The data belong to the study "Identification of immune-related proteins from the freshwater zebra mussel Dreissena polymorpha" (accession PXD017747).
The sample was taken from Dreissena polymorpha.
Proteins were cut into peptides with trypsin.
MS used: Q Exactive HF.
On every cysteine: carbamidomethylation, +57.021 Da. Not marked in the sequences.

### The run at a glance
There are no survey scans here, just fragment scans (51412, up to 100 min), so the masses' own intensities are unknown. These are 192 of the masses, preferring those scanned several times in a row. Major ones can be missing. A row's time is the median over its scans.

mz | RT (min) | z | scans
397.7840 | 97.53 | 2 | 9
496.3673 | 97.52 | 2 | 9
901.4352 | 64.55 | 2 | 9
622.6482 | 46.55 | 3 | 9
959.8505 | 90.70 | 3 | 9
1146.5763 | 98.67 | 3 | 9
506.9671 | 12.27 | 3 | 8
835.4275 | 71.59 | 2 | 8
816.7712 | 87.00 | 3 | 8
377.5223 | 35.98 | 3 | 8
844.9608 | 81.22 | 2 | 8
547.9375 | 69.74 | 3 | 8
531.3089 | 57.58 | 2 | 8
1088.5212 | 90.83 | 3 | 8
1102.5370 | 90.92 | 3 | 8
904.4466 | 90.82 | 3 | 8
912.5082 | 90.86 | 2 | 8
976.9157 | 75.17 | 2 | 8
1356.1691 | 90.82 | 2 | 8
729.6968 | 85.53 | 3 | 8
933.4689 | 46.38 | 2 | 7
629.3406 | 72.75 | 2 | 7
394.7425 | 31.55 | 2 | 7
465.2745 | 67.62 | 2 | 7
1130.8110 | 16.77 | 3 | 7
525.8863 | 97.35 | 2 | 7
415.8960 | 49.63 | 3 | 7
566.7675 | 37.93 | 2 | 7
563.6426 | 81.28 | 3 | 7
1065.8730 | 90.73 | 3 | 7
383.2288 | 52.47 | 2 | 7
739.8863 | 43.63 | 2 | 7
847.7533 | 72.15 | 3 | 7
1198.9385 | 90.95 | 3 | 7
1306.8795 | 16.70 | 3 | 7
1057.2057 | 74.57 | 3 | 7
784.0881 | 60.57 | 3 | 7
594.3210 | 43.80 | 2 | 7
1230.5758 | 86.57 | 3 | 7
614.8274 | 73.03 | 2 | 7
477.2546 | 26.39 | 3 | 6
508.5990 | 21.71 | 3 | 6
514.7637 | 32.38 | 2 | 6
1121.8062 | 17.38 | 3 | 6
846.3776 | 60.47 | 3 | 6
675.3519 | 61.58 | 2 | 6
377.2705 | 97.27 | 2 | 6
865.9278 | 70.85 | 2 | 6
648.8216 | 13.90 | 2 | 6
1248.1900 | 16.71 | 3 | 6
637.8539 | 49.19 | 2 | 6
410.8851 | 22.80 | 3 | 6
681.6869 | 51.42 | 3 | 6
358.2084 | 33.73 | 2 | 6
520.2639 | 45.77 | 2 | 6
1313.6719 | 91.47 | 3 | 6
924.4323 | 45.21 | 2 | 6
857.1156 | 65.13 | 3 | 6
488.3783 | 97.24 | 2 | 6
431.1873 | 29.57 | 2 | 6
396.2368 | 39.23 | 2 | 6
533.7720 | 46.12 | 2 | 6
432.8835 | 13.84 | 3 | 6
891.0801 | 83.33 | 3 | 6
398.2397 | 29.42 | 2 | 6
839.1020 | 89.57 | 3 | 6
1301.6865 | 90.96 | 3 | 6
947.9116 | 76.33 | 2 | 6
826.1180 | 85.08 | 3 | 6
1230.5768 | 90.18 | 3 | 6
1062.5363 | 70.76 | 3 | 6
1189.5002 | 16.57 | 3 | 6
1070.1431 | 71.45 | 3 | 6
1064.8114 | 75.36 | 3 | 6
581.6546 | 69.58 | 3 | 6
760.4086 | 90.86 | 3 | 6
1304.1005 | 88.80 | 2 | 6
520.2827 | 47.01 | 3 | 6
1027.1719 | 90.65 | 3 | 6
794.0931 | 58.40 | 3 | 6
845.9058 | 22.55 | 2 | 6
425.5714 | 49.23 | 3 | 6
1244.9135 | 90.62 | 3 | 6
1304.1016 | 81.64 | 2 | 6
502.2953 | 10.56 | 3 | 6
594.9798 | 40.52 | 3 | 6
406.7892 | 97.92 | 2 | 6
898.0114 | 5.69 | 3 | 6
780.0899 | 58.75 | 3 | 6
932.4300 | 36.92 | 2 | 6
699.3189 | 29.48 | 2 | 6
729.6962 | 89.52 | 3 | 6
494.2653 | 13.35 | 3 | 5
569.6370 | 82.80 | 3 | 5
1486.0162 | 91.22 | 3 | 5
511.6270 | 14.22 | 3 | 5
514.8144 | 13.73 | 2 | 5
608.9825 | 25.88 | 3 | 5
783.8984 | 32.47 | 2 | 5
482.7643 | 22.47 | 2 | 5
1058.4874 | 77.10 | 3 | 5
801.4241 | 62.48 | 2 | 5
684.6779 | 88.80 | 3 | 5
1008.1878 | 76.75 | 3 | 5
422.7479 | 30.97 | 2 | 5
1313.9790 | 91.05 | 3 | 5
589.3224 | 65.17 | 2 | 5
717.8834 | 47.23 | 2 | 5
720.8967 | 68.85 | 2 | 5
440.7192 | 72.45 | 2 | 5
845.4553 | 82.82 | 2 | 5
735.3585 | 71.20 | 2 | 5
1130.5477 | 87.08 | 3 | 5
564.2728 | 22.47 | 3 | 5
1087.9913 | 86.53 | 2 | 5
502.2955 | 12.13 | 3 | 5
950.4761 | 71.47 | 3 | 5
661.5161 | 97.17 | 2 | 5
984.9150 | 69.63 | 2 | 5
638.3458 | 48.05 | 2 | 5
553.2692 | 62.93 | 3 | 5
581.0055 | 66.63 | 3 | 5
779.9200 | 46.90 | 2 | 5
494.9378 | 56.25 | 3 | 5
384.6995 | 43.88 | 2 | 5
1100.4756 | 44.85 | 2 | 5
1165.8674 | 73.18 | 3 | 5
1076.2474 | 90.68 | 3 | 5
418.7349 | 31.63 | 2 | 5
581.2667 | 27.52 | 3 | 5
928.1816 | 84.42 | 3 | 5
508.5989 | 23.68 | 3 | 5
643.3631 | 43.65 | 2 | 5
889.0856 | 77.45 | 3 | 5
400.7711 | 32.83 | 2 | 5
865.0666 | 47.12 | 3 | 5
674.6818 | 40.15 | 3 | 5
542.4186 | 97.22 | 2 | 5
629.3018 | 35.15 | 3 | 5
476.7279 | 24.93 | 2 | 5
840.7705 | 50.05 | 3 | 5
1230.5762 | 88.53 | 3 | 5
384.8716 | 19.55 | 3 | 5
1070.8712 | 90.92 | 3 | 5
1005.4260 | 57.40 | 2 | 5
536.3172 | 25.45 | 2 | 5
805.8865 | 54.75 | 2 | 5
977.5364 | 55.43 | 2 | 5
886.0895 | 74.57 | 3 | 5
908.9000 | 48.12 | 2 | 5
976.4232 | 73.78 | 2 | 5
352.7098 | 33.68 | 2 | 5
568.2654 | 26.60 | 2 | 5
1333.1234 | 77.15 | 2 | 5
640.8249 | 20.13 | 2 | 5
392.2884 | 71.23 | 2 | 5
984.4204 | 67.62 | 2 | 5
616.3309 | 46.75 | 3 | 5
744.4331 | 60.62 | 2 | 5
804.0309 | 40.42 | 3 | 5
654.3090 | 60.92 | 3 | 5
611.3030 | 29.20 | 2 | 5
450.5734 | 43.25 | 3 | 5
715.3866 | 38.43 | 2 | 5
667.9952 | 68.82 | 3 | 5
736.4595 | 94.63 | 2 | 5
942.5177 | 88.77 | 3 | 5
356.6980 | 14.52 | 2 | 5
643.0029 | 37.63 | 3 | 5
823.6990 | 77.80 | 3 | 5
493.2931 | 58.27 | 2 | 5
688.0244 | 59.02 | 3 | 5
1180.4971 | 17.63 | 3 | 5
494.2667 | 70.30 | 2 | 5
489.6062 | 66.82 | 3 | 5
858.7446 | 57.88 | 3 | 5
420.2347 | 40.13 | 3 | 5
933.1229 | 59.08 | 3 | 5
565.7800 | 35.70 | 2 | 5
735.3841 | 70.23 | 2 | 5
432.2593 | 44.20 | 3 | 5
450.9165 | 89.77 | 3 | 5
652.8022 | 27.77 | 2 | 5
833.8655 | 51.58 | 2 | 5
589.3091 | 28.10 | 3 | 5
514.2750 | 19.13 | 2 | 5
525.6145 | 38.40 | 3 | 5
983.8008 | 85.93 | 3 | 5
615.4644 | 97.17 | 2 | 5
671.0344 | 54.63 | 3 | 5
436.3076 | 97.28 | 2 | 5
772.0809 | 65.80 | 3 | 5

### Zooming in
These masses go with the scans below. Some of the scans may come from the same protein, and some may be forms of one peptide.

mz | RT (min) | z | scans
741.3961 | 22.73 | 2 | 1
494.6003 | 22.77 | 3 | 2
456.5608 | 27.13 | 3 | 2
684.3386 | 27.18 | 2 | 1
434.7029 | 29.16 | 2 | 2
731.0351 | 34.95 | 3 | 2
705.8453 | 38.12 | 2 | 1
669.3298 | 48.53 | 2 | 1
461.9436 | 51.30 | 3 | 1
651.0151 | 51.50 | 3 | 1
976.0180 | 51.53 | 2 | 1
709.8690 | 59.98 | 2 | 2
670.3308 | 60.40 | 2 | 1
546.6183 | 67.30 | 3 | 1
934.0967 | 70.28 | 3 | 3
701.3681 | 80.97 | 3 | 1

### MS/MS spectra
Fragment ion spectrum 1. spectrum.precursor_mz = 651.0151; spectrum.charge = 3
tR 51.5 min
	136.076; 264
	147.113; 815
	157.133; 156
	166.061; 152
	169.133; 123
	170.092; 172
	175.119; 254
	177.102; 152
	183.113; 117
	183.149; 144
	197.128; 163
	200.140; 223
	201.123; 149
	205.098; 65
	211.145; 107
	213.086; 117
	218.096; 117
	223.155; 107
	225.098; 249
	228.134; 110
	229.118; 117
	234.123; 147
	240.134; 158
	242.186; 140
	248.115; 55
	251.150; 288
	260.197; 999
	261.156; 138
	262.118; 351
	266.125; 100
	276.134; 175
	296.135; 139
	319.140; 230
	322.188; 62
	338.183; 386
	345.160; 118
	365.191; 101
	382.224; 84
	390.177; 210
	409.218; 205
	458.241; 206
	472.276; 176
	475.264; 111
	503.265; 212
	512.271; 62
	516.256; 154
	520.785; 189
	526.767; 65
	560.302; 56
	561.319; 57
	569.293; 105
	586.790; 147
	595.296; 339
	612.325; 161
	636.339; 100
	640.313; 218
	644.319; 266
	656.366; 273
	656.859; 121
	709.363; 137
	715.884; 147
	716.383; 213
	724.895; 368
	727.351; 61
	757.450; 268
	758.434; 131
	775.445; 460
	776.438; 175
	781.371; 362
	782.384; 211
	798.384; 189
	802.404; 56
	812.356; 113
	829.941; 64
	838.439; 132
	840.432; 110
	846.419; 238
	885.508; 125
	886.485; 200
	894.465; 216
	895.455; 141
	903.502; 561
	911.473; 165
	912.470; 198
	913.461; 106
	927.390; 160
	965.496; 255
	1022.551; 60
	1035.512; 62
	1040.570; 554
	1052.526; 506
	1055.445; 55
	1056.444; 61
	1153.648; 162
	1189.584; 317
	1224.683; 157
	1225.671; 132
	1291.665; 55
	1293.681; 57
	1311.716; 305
Candidates, best first:
  AGFNLHSAIHQFRPDIK (very high)
Matched peaks: 147.113 y_1, 260.197 y_2, 472.276 y_4, 775.445 y_6, 903.502 y_7, 1040.570 y_8, 520.785 y_8 2+, 1153.648 y_9, 1224.683 y_10, 1311.716 y_11, 656.366 y_11 2+, 724.895 y_12 2+, 276.134 b_3, 390.177 b_4, 503.265 b_5, 727.351 b_7, 798.384 b_8, 911.473 b_9, 846.419 b_15 2+, 242.186 y_2-H2O, 886.485 y_7-NH3, 1022.551 y_8-H2O, 512.271 y_8-NH3 2+, 715.884 y_12-H2O 2+, 716.383 y_12-NH3 2+, 829.941 y_14-NH3 2+, 516.256 b_10-NH3 2+, 475.264 a_5, 177.102 internal GF-CO, 200.140 internal NL-CO, 201.123 internal DI-CO, 205.098 internal GF, 213.086 internal PD, 223.155 internal LH-CO, 225.098 internal HS, 228.134 internal NL, 229.118 internal DI, 234.123 internal FN-CO, 251.150 internal LH, 262.118 internal FN, 266.125 internal HQ, 296.135 internal HSA, 319.140 internal GFN, 322.188 internal AIH, 338.183 internal LHS, 365.191 internal NLH, 409.218 internal LHSA, 569.293 internal HQFR

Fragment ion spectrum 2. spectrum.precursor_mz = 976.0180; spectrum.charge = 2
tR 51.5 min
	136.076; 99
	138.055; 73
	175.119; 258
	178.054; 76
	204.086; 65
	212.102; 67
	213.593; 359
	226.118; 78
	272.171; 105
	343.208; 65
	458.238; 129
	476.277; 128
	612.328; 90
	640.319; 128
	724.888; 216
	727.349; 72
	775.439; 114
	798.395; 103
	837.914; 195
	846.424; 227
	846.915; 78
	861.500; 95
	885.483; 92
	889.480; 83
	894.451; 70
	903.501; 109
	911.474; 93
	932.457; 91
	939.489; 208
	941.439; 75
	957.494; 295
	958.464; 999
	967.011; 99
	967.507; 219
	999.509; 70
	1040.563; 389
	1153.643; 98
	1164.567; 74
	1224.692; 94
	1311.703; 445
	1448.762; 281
The same neutral mass as scan 1, in a different charge state and at about the same time. The peaks in common include scan 1's b_15 2+, y_6, y_7, y_8, y_9, y_10, y_11 and y_12 2+.
Candidates, best first:
  AGFNLHSAIHQFRPDIK (very high)
Matched peaks: 775.439 y_6, 903.501 y_7, 1040.563 y_8, 1153.643 y_9, 1224.692 y_10, 1311.703 y_11, 1448.762 y_12, 724.888 y_12 2+, 640.319 b_6, 727.349 b_7, 798.395 b_8, 911.474 b_9, 846.424 b_15 2+, 885.483 y_7-H2O, 894.451 b_9-NH3, 837.914 b_15-NH3 2+, 967.011 precursor-H2O 2+, 967.507 precursor-NH3 2+

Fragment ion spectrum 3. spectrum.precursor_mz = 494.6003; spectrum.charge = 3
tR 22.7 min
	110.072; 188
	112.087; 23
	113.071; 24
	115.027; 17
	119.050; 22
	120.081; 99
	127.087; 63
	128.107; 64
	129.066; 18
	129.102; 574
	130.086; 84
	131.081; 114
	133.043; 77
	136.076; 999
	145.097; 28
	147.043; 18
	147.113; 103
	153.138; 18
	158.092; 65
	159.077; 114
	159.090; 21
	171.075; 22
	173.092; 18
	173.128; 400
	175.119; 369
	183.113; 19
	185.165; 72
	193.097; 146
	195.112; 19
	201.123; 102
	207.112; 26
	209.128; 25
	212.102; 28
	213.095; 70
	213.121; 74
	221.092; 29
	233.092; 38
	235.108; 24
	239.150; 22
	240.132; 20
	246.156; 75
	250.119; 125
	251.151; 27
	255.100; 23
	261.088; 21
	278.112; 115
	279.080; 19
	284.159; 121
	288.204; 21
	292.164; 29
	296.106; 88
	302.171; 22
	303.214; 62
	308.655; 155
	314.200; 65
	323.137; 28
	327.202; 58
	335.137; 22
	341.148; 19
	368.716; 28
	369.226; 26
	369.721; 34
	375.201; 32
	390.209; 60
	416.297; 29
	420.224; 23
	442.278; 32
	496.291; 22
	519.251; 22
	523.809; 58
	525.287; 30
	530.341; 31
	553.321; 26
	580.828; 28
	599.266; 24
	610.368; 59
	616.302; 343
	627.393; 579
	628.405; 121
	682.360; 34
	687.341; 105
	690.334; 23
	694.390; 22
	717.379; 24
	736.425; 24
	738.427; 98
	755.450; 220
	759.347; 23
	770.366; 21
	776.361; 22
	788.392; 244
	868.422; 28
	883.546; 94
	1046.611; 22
Candidates, best first:
  TGYNYKQPNLKR (very high)
Matched peaks: 175.119 y_1, 303.214 y_2, 416.297 y_3, 530.341 y_4, 627.393 y_5, 314.200 y_5 2+, 755.450 y_6, 883.546 y_7, 442.278 y_7 2+, 1046.611 y_8, 523.809 y_8 2+, 580.828 y_9 2+, 159.077 b_2, 158.092 y_1-NH3, 610.368 y_5-NH3, 738.427 y_6-NH3, 369.721 y_6-NH3 2+, 682.360 y_11-NH3 2+, 131.081 a_2, 335.137 internal GYN, 420.224 internal YKQ, 112.087 immonium R-NH3, 136.076 immonium Y

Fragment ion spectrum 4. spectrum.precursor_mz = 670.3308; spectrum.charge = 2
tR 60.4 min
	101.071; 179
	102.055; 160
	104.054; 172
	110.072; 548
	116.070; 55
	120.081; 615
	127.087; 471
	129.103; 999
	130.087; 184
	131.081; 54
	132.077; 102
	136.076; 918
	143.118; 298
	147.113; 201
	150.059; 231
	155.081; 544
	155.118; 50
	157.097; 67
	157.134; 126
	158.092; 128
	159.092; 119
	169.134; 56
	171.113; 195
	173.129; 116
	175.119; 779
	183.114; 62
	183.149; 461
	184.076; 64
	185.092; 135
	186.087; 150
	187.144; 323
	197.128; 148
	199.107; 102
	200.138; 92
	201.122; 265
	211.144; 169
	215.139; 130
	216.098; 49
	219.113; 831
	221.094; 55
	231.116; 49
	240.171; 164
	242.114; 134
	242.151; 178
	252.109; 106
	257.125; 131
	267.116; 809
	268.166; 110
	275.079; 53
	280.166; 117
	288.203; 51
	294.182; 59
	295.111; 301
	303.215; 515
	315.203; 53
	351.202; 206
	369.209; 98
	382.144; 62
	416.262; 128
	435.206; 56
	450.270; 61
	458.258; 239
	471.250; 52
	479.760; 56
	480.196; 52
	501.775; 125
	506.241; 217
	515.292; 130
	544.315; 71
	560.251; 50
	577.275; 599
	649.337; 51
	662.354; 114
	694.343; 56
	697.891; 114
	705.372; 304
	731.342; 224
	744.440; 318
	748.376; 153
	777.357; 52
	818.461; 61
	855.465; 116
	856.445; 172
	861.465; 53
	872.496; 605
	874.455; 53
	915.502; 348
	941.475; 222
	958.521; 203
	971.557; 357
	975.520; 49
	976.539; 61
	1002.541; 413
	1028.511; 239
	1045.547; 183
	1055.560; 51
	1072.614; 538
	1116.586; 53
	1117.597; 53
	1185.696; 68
Candidates, best first:
  YMSPIK(carb)AAMER (high)
Matched peaks: 175.119 y_1, 435.206 y_3, 506.241 y_4, 577.275 y_5, 748.376 y_6, 861.465 y_7, 958.521 y_8, 479.760 y_8 2+, 1045.547 y_9, 295.111 b_2, 382.144 b_3, 158.092 y_1-NH3, 560.251 y_5-NH3, 731.342 y_6-NH3, 941.475 y_8-NH3, 471.250 y_8-NH3 2+, 1028.511 y_9-NH3, 267.116 a_2, 102.055 immonium E, 104.054 immonium M, 136.076 immonium Y

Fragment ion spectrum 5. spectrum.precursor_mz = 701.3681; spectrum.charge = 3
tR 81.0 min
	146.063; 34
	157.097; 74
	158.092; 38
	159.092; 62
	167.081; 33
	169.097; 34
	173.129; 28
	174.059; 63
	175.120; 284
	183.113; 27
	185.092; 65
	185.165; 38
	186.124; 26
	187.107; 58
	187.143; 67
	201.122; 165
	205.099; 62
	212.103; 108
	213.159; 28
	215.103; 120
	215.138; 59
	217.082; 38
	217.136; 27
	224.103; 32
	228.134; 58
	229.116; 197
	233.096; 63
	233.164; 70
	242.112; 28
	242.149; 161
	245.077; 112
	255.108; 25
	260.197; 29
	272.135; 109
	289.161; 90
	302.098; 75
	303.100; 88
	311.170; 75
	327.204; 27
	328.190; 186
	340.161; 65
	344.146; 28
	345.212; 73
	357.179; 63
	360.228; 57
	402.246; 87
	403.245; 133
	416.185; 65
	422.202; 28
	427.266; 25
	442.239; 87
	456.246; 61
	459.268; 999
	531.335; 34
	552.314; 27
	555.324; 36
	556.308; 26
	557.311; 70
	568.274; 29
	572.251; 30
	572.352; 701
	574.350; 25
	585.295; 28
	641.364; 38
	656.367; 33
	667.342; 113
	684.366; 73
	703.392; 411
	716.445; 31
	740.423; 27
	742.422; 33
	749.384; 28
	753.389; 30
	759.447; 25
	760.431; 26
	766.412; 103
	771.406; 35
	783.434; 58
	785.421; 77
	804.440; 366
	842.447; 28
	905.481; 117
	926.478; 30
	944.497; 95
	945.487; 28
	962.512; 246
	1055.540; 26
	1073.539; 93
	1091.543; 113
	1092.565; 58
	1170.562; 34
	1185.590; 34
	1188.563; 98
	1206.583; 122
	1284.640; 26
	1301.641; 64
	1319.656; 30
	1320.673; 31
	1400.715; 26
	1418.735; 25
Candidates, best first:
  VDLQGK(carb)VLDEGTTMLGINR (high)
Matched peaks: 175.120 y_1, 289.161 y_2, 402.246 y_3, 459.268 y_4, 572.352 y_5, 703.392 y_6, 804.440 y_7, 905.481 y_8, 962.512 y_9, 1091.543 y_10, 1206.583 y_11, 1319.656 y_12, 1418.735 y_13, 944.497 y_17 2+, 215.103 b_2, 328.190 b_3, 456.246 b_4, 684.366 b_6, 783.434 b_7, 158.092 y_1-NH3, 272.135 y_2-NH3, 442.239 y_4-NH3, 555.324 y_5-NH3, 945.487 y_9-NH3, 1073.539 y_10-H2O, 1188.563 y_11-H2O, 1301.641 y_12-H2O, 1400.715 y_13-H2O, 667.342 b_6-NH3, 766.412 b_7-NH3, 187.107 a_2, 185.165 internal VL-CO, 201.122 internal DL-CO, 205.099 internal TM-CO, 213.159 internal VL, 217.082 internal DE-CO, 228.134 internal IN, 229.116 internal DL, 233.096 internal TM, 242.149 internal LQ, 245.077 internal DE, 302.098 internal DEG, 357.179 internal DLQ

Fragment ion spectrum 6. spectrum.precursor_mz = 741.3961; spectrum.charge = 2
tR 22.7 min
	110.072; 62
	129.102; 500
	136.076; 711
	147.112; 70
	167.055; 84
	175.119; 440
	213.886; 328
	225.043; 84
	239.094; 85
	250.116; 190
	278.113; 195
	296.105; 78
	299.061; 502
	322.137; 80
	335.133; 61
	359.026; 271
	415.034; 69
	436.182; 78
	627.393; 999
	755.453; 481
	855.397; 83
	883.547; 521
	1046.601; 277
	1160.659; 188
Same neutral mass as scan 3, at another charge and at about the same time. The peaks in common include that scan's y_1, y_5, y_6, y_7 and y_8.
Candidates, best first:
  TGYNYKQPNLKR (very high)
Matched peaks: 175.119 y_1, 627.393 y_5, 755.453 y_6, 883.547 y_7, 1046.601 y_8, 1160.659 y_9, 322.137 b_3, 436.182 b_4, 855.397 b_7, 250.116 internal YN-CO, 278.113 internal YN, 335.133 internal GYN, 136.076 immonium Y

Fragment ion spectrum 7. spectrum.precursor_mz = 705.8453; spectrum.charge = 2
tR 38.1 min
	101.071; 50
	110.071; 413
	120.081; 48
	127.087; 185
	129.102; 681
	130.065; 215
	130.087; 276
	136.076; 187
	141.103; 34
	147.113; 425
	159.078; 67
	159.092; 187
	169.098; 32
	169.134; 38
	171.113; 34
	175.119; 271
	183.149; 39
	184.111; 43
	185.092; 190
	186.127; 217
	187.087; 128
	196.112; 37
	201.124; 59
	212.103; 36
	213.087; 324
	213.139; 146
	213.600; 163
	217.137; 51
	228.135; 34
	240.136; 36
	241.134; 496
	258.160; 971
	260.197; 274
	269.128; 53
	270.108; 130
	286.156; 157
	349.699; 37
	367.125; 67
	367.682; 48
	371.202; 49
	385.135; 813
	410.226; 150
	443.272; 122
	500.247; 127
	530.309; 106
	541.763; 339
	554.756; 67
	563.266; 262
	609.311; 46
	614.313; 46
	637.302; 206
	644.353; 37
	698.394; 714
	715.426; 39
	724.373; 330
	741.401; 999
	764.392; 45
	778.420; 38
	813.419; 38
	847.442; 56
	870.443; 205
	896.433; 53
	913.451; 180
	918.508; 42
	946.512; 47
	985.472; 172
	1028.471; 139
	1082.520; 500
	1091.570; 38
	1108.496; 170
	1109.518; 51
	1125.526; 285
Candidates, best first:
  WVPDGDPNSPK(carb)R (high)
Matched peaks: 175.119 y_1, 443.272 y_3, 530.309 y_4, 644.353 y_5, 741.401 y_6, 371.202 y_6 2+, 913.451 y_8, 1028.471 y_9, 1125.526 y_10, 563.266 y_10 2+, 286.156 b_2, 724.373 y_6-NH3, 896.433 y_8-NH3, 1108.496 y_10-NH3, 554.756 y_10-NH3 2+, 258.160 a_2, 270.108 internal PDG, 385.135 internal PDGD, 159.092 immonium W

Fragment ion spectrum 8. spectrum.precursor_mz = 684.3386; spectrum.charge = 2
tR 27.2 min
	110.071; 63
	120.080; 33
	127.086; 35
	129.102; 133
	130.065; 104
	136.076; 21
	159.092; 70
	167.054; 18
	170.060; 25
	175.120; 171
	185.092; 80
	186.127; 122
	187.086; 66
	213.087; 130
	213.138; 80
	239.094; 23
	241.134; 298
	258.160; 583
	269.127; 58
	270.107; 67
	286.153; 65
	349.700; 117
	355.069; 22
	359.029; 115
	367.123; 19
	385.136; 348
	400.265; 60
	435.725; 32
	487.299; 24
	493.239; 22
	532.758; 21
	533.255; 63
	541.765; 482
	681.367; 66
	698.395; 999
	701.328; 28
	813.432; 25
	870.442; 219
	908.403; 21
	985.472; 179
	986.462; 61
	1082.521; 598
Relative to scan 7, the neutral mass is about 43.01 Da lighter. Shared peaks include that scan's b_2 and y_1. Shifted by that mass, divided by the ion's charge: scan 7's y_3 to 400.265, y_4 to 487.299, y_6 to 698.395, y_6 2+ to 349.700, y_8 to 870.442.
Candidates, best first:
  WVPDGDPNSPKR (very high)
Matched peaks: 175.120 y_1, 400.265 y_3, 487.299 y_4, 698.395 y_6, 349.700 y_6 2+, 870.442 y_8, 435.725 y_8 2+, 985.472 y_9, 493.239 y_9 2+, 1082.521 y_10, 541.765 y_10 2+, 286.153 b_2, 681.367 y_6-NH3, 532.758 y_10-H2O 2+, 533.255 y_10-NH3 2+, 258.160 a_2, 185.092 internal SP, 213.087 internal PD, 270.107 internal PDG, 385.136 internal PDGD, 159.092 immonium W

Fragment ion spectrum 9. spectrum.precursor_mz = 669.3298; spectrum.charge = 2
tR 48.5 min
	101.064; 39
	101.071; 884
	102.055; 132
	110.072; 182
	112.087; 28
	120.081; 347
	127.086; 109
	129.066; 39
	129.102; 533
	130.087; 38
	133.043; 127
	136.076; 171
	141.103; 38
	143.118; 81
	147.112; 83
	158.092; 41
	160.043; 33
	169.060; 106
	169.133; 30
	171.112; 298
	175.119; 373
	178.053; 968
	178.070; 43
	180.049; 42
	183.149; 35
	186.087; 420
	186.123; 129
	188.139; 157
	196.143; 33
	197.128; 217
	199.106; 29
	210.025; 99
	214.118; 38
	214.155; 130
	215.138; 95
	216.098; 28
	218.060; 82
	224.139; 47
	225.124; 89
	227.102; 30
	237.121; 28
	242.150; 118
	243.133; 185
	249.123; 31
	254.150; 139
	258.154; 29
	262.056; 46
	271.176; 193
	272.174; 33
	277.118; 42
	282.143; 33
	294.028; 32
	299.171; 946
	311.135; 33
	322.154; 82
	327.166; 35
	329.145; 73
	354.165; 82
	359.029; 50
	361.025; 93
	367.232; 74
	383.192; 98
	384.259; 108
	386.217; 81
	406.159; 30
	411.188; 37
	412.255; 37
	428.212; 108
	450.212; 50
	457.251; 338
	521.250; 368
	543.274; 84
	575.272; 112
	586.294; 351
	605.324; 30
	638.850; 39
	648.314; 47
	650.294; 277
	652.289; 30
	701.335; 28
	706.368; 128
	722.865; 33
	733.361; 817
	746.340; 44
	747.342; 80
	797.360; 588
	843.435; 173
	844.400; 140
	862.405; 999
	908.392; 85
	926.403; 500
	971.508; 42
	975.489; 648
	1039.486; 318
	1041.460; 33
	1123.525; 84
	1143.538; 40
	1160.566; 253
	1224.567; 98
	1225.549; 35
Candidates, best first:
  IGQLEFEAQM(ox)R (very high)
Matched peaks: 175.119 y_1, 322.154 y_2, 450.212 y_3, 521.250 y_4, 650.294 y_5, 797.360 y_6, 926.403 y_7, 1039.486 y_8, 1224.567 y_10, 171.112 b_2, 299.171 b_3, 412.255 b_4, 158.092 y_1-NH3, 258.154 y_2-CH4SO, 386.217 y_3-CH4SO, 457.251 y_4-CH4SO, 586.294 y_5-CH4SO, 733.361 y_6-CH4SO, 862.405 y_7-CH4SO, 908.392 y_7-H2O, 975.489 y_8-CH4SO, 575.272 y_9-H2O 2+, 1160.566 y_10-CH4SO, 282.143 b_3-NH3, 143.118 a_2, 271.176 a_3, 384.259 a_4, 311.135 internal EAQ-H2O, 329.145 internal EAQ, 406.159 internal EFE, 428.212 internal GQLE, 101.071 immonium Q, 102.055 immonium E, 112.087 immonium R-NH3, 120.081 immonium F

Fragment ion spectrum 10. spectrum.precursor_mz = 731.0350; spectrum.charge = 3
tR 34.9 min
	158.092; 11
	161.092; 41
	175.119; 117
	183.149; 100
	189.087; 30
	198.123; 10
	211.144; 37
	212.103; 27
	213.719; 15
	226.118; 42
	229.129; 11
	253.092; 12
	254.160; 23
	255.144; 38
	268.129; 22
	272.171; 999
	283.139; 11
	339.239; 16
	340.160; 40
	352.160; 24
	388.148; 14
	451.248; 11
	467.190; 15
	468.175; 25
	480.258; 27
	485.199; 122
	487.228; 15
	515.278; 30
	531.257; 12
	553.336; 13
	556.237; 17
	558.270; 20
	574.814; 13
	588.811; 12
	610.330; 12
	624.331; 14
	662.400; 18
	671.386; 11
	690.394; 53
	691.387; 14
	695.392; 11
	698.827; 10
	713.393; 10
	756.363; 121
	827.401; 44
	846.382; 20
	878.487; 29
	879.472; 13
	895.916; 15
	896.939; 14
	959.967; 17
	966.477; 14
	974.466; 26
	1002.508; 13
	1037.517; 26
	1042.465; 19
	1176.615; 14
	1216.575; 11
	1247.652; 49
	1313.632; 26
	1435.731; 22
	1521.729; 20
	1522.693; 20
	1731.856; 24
Candidates, best first:
  STPIKVDHPNQFAPQGSDPR (very high)
Matched peaks: 175.119 y_1, 272.171 y_2, 531.257 y_5, 756.363 y_7, 827.401 y_8, 974.466 y_9, 1216.575 y_11, 1313.632 y_12, 896.939 y_16 2+, 189.087 b_2, 1435.731 b_13, 158.092 y_1-NH3, 254.160 y_2-H2O, 255.144 y_2-NH3, 268.129 b_3-H2O, 161.092 a_2, 183.149 internal PI-CO, 198.123 internal PQ-CO, 211.144 internal PI, 212.103 internal PN, 226.118 internal PQ, 253.092 internal DH, 283.139 internal PQG, 339.239 internal PIK, 340.160 internal PNQ, 352.160 internal VDH, 388.148 internal QGSD, 480.258 internal KVDH, 485.199 internal PQGSD, 487.228 internal PNQF, 553.336 internal PIKVD, 558.270 internal PNQFA, 690.394 internal PIKVDH

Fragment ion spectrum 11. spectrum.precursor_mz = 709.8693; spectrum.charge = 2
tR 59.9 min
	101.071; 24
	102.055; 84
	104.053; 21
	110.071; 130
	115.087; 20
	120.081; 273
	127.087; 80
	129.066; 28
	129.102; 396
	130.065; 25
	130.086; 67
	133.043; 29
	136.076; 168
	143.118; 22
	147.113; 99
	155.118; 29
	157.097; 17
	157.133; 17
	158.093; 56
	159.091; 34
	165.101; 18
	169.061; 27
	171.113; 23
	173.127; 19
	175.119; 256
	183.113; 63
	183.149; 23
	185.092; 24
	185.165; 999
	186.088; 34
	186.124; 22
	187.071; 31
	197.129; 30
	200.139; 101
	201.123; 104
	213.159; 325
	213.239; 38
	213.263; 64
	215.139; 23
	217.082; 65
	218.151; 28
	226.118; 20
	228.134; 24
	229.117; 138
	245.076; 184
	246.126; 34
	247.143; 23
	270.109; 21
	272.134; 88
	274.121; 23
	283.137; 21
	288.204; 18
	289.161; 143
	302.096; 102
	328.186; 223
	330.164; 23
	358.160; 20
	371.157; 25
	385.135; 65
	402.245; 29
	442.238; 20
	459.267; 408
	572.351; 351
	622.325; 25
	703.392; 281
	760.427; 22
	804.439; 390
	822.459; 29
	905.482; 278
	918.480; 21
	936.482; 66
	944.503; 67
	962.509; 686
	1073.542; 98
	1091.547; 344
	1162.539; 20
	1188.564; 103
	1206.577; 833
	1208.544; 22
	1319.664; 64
Against scan 5, this peptide measures about 683.36 Da lighter. The peaks in common include scan 5's y_5, y_6, y_7, y_8, y_9, y_10, y_11 and y_12.
Candidates, best first:
  VLDEGTTMLGINR (very high)
Matched peaks: 175.119 y_1, 289.161 y_2, 402.245 y_3, 459.267 y_4, 572.351 y_5, 703.392 y_6, 804.439 y_7, 905.482 y_8, 962.509 y_9, 1091.547 y_10, 1206.577 y_11, 1319.664 y_12, 213.159 b_2, 328.186 b_3, 158.093 y_1-NH3, 272.134 y_2-NH3, 442.238 y_4-NH3, 944.503 y_9-H2O, 1073.542 y_10-H2O, 1188.564 y_11-H2O, 185.165 a_2, 143.118 internal LG-CO, 169.061 internal EG-H2O, 171.113 internal LG, 187.071 internal EG, 200.139 internal IN-CO, 201.123 internal LD-CO, 217.082 internal DE-CO, 228.134 internal IN, 229.117 internal LD, 245.076 internal DE, 302.096 internal DEG, 358.160 internal LDE, 102.055 immonium E, 104.053 immonium M

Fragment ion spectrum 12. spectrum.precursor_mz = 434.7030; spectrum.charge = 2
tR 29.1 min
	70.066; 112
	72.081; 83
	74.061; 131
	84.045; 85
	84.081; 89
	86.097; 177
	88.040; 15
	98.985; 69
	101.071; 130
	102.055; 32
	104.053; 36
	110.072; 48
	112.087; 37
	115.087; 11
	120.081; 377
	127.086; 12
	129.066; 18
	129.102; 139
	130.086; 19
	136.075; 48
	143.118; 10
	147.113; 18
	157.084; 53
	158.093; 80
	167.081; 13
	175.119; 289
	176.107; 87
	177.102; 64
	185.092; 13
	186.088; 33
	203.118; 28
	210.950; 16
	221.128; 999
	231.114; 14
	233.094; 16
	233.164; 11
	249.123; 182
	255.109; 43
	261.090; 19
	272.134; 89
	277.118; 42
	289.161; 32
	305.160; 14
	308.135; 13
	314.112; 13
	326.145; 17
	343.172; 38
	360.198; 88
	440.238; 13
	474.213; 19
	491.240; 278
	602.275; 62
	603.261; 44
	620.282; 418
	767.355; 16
Candidates, best first:
  TFEMANR (very high)
Matched peaks: 175.119 y_1, 289.161 y_2, 360.198 y_3, 491.240 y_4, 620.282 y_5, 767.355 y_6, 249.123 b_2, 158.093 y_1-NH3, 272.134 y_2-NH3, 343.172 y_3-NH3, 474.213 y_4-NH3, 602.275 y_5-H2O, 603.261 y_5-NH3, 231.114 b_2-H2O, 74.061 a_1, 221.128 a_2, 186.088 internal AN, 233.094 internal EM-CO, 261.090 internal EM, 277.118 internal FE, 84.045 immonium E-H2O, 102.055 immonium E, 104.053 immonium M, 112.087 immonium R-NH3, 120.081 immonium F

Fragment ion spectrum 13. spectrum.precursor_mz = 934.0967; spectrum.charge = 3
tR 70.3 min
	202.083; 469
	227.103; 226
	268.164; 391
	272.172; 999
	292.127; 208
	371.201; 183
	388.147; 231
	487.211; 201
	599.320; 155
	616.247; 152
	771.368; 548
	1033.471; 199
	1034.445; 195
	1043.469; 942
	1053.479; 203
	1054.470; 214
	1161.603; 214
Candidates, best first:
  SNADVEVPPSSSSFTYVFDGDVEHSK (high)
Matched peaks: 371.201 y_3, 599.320 y_5, 771.368 y_7, 1033.471 y_9, 1043.469 y_19 2+, 202.083 b_2, 388.147 b_4, 487.211 b_5, 616.247 b_6

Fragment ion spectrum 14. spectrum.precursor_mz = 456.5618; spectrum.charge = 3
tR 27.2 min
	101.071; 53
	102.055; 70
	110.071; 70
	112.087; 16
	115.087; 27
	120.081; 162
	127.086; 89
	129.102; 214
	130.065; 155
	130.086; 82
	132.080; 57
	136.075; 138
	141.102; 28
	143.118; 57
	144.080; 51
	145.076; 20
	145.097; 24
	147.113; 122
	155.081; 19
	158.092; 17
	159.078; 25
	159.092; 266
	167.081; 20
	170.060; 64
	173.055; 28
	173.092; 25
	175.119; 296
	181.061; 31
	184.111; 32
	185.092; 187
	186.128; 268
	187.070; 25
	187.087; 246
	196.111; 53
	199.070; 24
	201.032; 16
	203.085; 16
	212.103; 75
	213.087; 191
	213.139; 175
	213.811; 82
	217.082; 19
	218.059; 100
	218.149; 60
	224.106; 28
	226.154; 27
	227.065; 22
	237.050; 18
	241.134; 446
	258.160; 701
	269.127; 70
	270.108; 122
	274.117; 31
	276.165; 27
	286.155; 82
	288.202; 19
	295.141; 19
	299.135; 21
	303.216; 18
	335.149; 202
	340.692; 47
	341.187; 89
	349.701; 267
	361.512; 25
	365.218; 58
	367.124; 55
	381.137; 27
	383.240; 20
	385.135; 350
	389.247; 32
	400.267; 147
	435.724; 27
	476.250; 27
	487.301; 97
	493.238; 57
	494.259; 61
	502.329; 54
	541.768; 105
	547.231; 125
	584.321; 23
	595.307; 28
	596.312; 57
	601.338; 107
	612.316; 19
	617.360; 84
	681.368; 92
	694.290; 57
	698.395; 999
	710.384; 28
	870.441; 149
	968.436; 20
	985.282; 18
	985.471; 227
Same neutral mass as scan 8, at another charge and at about the same time. The peaks in common include that scan's y_4, y_6, y_6 2+, y_8, y_8 2+, y_9, y_9 2+ and y_10 2+.
Candidates, best first:
  WVPDGDPNSPKR (very high)
Matched peaks: 175.119 y_1, 303.216 y_2, 400.267 y_3, 487.301 y_4, 601.338 y_5, 698.395 y_6, 349.701 y_6 2+, 870.441 y_8, 435.724 y_8 2+, 985.471 y_9, 493.238 y_9 2+, 541.768 y_10 2+, 361.512 y_10 3+, 286.155 b_2, 158.092 y_1-NH3, 383.240 y_3-NH3, 584.321 y_5-NH3, 681.368 y_6-NH3, 340.692 y_6-H2O 2+, 341.187 y_6-NH3 2+, 968.436 y_9-NH3, 258.160 a_2, 167.081 internal SP-H2O, 173.055 internal DG, 185.092 internal SP, 212.103 internal PN, 213.087 internal PD, 226.154 internal PK, 270.108 internal PDG, 299.135 internal PNS, 385.135 internal PDGD, 112.087 immonium R-NH3, 159.092 immonium W

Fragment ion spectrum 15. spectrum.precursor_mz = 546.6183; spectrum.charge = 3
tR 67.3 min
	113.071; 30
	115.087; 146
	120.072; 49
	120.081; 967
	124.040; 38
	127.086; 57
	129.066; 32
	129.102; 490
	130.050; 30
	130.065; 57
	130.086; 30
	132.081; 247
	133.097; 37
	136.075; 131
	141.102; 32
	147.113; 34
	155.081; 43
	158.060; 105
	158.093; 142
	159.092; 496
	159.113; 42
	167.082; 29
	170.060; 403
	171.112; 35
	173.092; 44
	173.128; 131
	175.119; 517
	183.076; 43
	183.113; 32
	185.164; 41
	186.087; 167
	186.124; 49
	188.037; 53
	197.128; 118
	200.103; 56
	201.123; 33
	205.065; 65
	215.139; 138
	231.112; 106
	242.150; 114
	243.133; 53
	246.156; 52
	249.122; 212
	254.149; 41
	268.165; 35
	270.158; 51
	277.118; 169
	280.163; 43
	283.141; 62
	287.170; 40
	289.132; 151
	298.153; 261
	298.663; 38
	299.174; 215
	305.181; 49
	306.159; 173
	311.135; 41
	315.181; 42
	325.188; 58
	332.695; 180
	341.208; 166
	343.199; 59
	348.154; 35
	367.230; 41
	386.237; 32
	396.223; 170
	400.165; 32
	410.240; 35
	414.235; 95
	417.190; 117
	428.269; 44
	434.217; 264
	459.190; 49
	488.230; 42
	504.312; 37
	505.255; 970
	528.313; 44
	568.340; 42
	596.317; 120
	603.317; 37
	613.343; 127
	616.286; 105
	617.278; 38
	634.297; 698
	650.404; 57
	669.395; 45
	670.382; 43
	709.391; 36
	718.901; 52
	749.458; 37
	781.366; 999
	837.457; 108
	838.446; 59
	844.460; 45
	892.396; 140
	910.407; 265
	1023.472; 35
Candidates, best first:
  WKIGQLEFEAQMR isolated at M+2 (very high)
Matched peaks: 175.119 y_1, 306.159 y_2, 434.217 y_3, 505.255 y_4, 634.297 y_5, 781.366 y_6, 910.407 y_7, 315.181 b_2, 158.093 b_2 2+, 428.269 b_3, 613.343 b_5, 289.132 y_2-NH3, 417.190 y_3-NH3, 488.230 y_4-NH3, 616.286 y_5-H2O, 892.396 y_7-H2O, 298.153 b_2-NH3, 596.317 b_5-NH3, 298.663 b_5-NH3 2+, 837.457 b_7-H2O, 838.446 b_7-NH3, 171.112 internal IG, 186.087 internal GQ, 200.103 internal AQ, 215.139 internal LE-CO, 242.150 internal QL, 243.133 internal LE, 249.122 internal EF-CO, 277.118 internal EF, 299.174 internal IGQ, 348.154 internal FEA, 120.081 immonium F, 159.092 immonium W

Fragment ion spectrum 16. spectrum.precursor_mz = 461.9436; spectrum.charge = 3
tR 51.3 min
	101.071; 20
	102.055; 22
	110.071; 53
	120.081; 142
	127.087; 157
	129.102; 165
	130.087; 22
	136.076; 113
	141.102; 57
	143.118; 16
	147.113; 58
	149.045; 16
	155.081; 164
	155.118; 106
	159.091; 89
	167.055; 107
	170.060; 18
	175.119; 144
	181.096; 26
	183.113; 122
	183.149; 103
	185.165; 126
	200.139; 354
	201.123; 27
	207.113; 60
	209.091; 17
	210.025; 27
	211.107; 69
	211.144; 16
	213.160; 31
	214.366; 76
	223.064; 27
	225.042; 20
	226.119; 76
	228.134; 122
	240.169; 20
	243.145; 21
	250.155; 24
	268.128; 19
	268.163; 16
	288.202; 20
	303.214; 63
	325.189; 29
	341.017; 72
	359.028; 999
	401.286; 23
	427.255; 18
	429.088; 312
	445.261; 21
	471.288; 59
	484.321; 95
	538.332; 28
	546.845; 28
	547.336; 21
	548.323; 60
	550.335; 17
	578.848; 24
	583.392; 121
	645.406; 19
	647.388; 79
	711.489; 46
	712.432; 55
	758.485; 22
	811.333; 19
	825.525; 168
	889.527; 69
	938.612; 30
Candidates, best first:
  NLGPINKVM(ox)ILR (very high)
Matched peaks: 175.119 y_1, 288.202 y_2, 401.286 y_3, 548.323 y_4, 647.388 y_5, 889.527 y_7, 550.335 y_9 2+, 578.848 y_10 2+, 228.134 b_2, 484.321 y_4-CH4SO, 583.392 y_5-CH4SO, 711.489 y_6-CH4SO, 825.525 y_7-CH4SO, 938.612 y_8-CH4SO, 546.845 y_10-CH4SO 2+, 211.107 b_2-NH3, 268.128 b_3-NH3, 200.139 a_2

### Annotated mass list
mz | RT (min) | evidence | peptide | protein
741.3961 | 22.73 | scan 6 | TGYNYKQPNLKR | Class II aldolase/adducin N-terminal domain-containing protein (A0A9D4ITJ5)
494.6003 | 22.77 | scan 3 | TGYNYKQPNLKR | Class II aldolase/adducin N-terminal domain-containing protein (A0A9D4ITJ5)
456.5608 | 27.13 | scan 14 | WVPDGDPNSPKR | Class II aldolase/adducin N-terminal domain-containing protein (A0A9D4ITJ5)
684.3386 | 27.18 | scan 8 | WVPDGDPNSPKR | Class II aldolase/adducin N-terminal domain-containing protein (A0A9D4ITJ5)
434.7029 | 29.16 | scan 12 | TFEMANR | Class II aldolase/adducin N-terminal domain-containing protein (A0A9D4ITJ5)
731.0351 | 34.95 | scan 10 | STPIKVDHPNQFAPQGSDPR | Class II aldolase/adducin N-terminal domain-containing protein (A0A9D4ITJ5)
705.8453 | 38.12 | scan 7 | WVPDGDPNSPK(carb)R | Class II aldolase/adducin N-terminal domain-containing protein (A0A9D4ITJ5)
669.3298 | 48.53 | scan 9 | IGQLEFEAQM(ox)R | Class II aldolase/adducin N-terminal domain-containing protein (A0A9D4ITJ5)
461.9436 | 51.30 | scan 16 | NLGPINKVM(ox)ILR | Class II aldolase/adducin N-terminal domain-containing protein (A0A9D4ITJ5)
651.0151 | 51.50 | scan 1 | AGFNLHSAIHQFRPDIK | Class II aldolase/adducin N-terminal domain-containing protein (A0A9D4ITJ5)
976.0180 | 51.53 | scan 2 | AGFNLHSAIHQFRPDIK | Class II aldolase/adducin N-terminal domain-containing protein (A0A9D4ITJ5)
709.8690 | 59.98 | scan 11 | VLDEGTTMLGINR | Class II aldolase/adducin N-terminal domain-containing protein (A0A9D4ITJ5)
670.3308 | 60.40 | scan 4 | YMSPIK(carb)AAMER | Class II aldolase/adducin N-terminal domain-containing protein (A0A9D4ITJ5)
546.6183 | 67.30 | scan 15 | WKIGQLEFEAQMR isolated at M+2 | Class II aldolase/adducin N-terminal domain-containing protein (A0A9D4ITJ5)
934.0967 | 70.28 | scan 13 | SNADVEVPPSSSSFTYVFDGDVEHSK | Class II aldolase/adducin N-terminal domain-containing protein (A0A9D4ITJ5)
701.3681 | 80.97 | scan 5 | VDLQGK(carb)VLDEGTTMLGINR | Class II aldolase/adducin N-terminal domain-containing protein (A0A9D4ITJ5)

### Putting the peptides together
- Scans 1, 2, 3, 4, 5, 6, 7, 8, 9, 10, 11, 12, 13, 14, 15 and 16: 12 peptides of Class II aldolase/adducin N-terminal domain-containing protein (DPMN_165753, A0A9D4ITJ5). These scans cover residues 30-65, 119-130, 180-186, 198-210, 219-230, 237-273 and 308-339 of its 685 residues.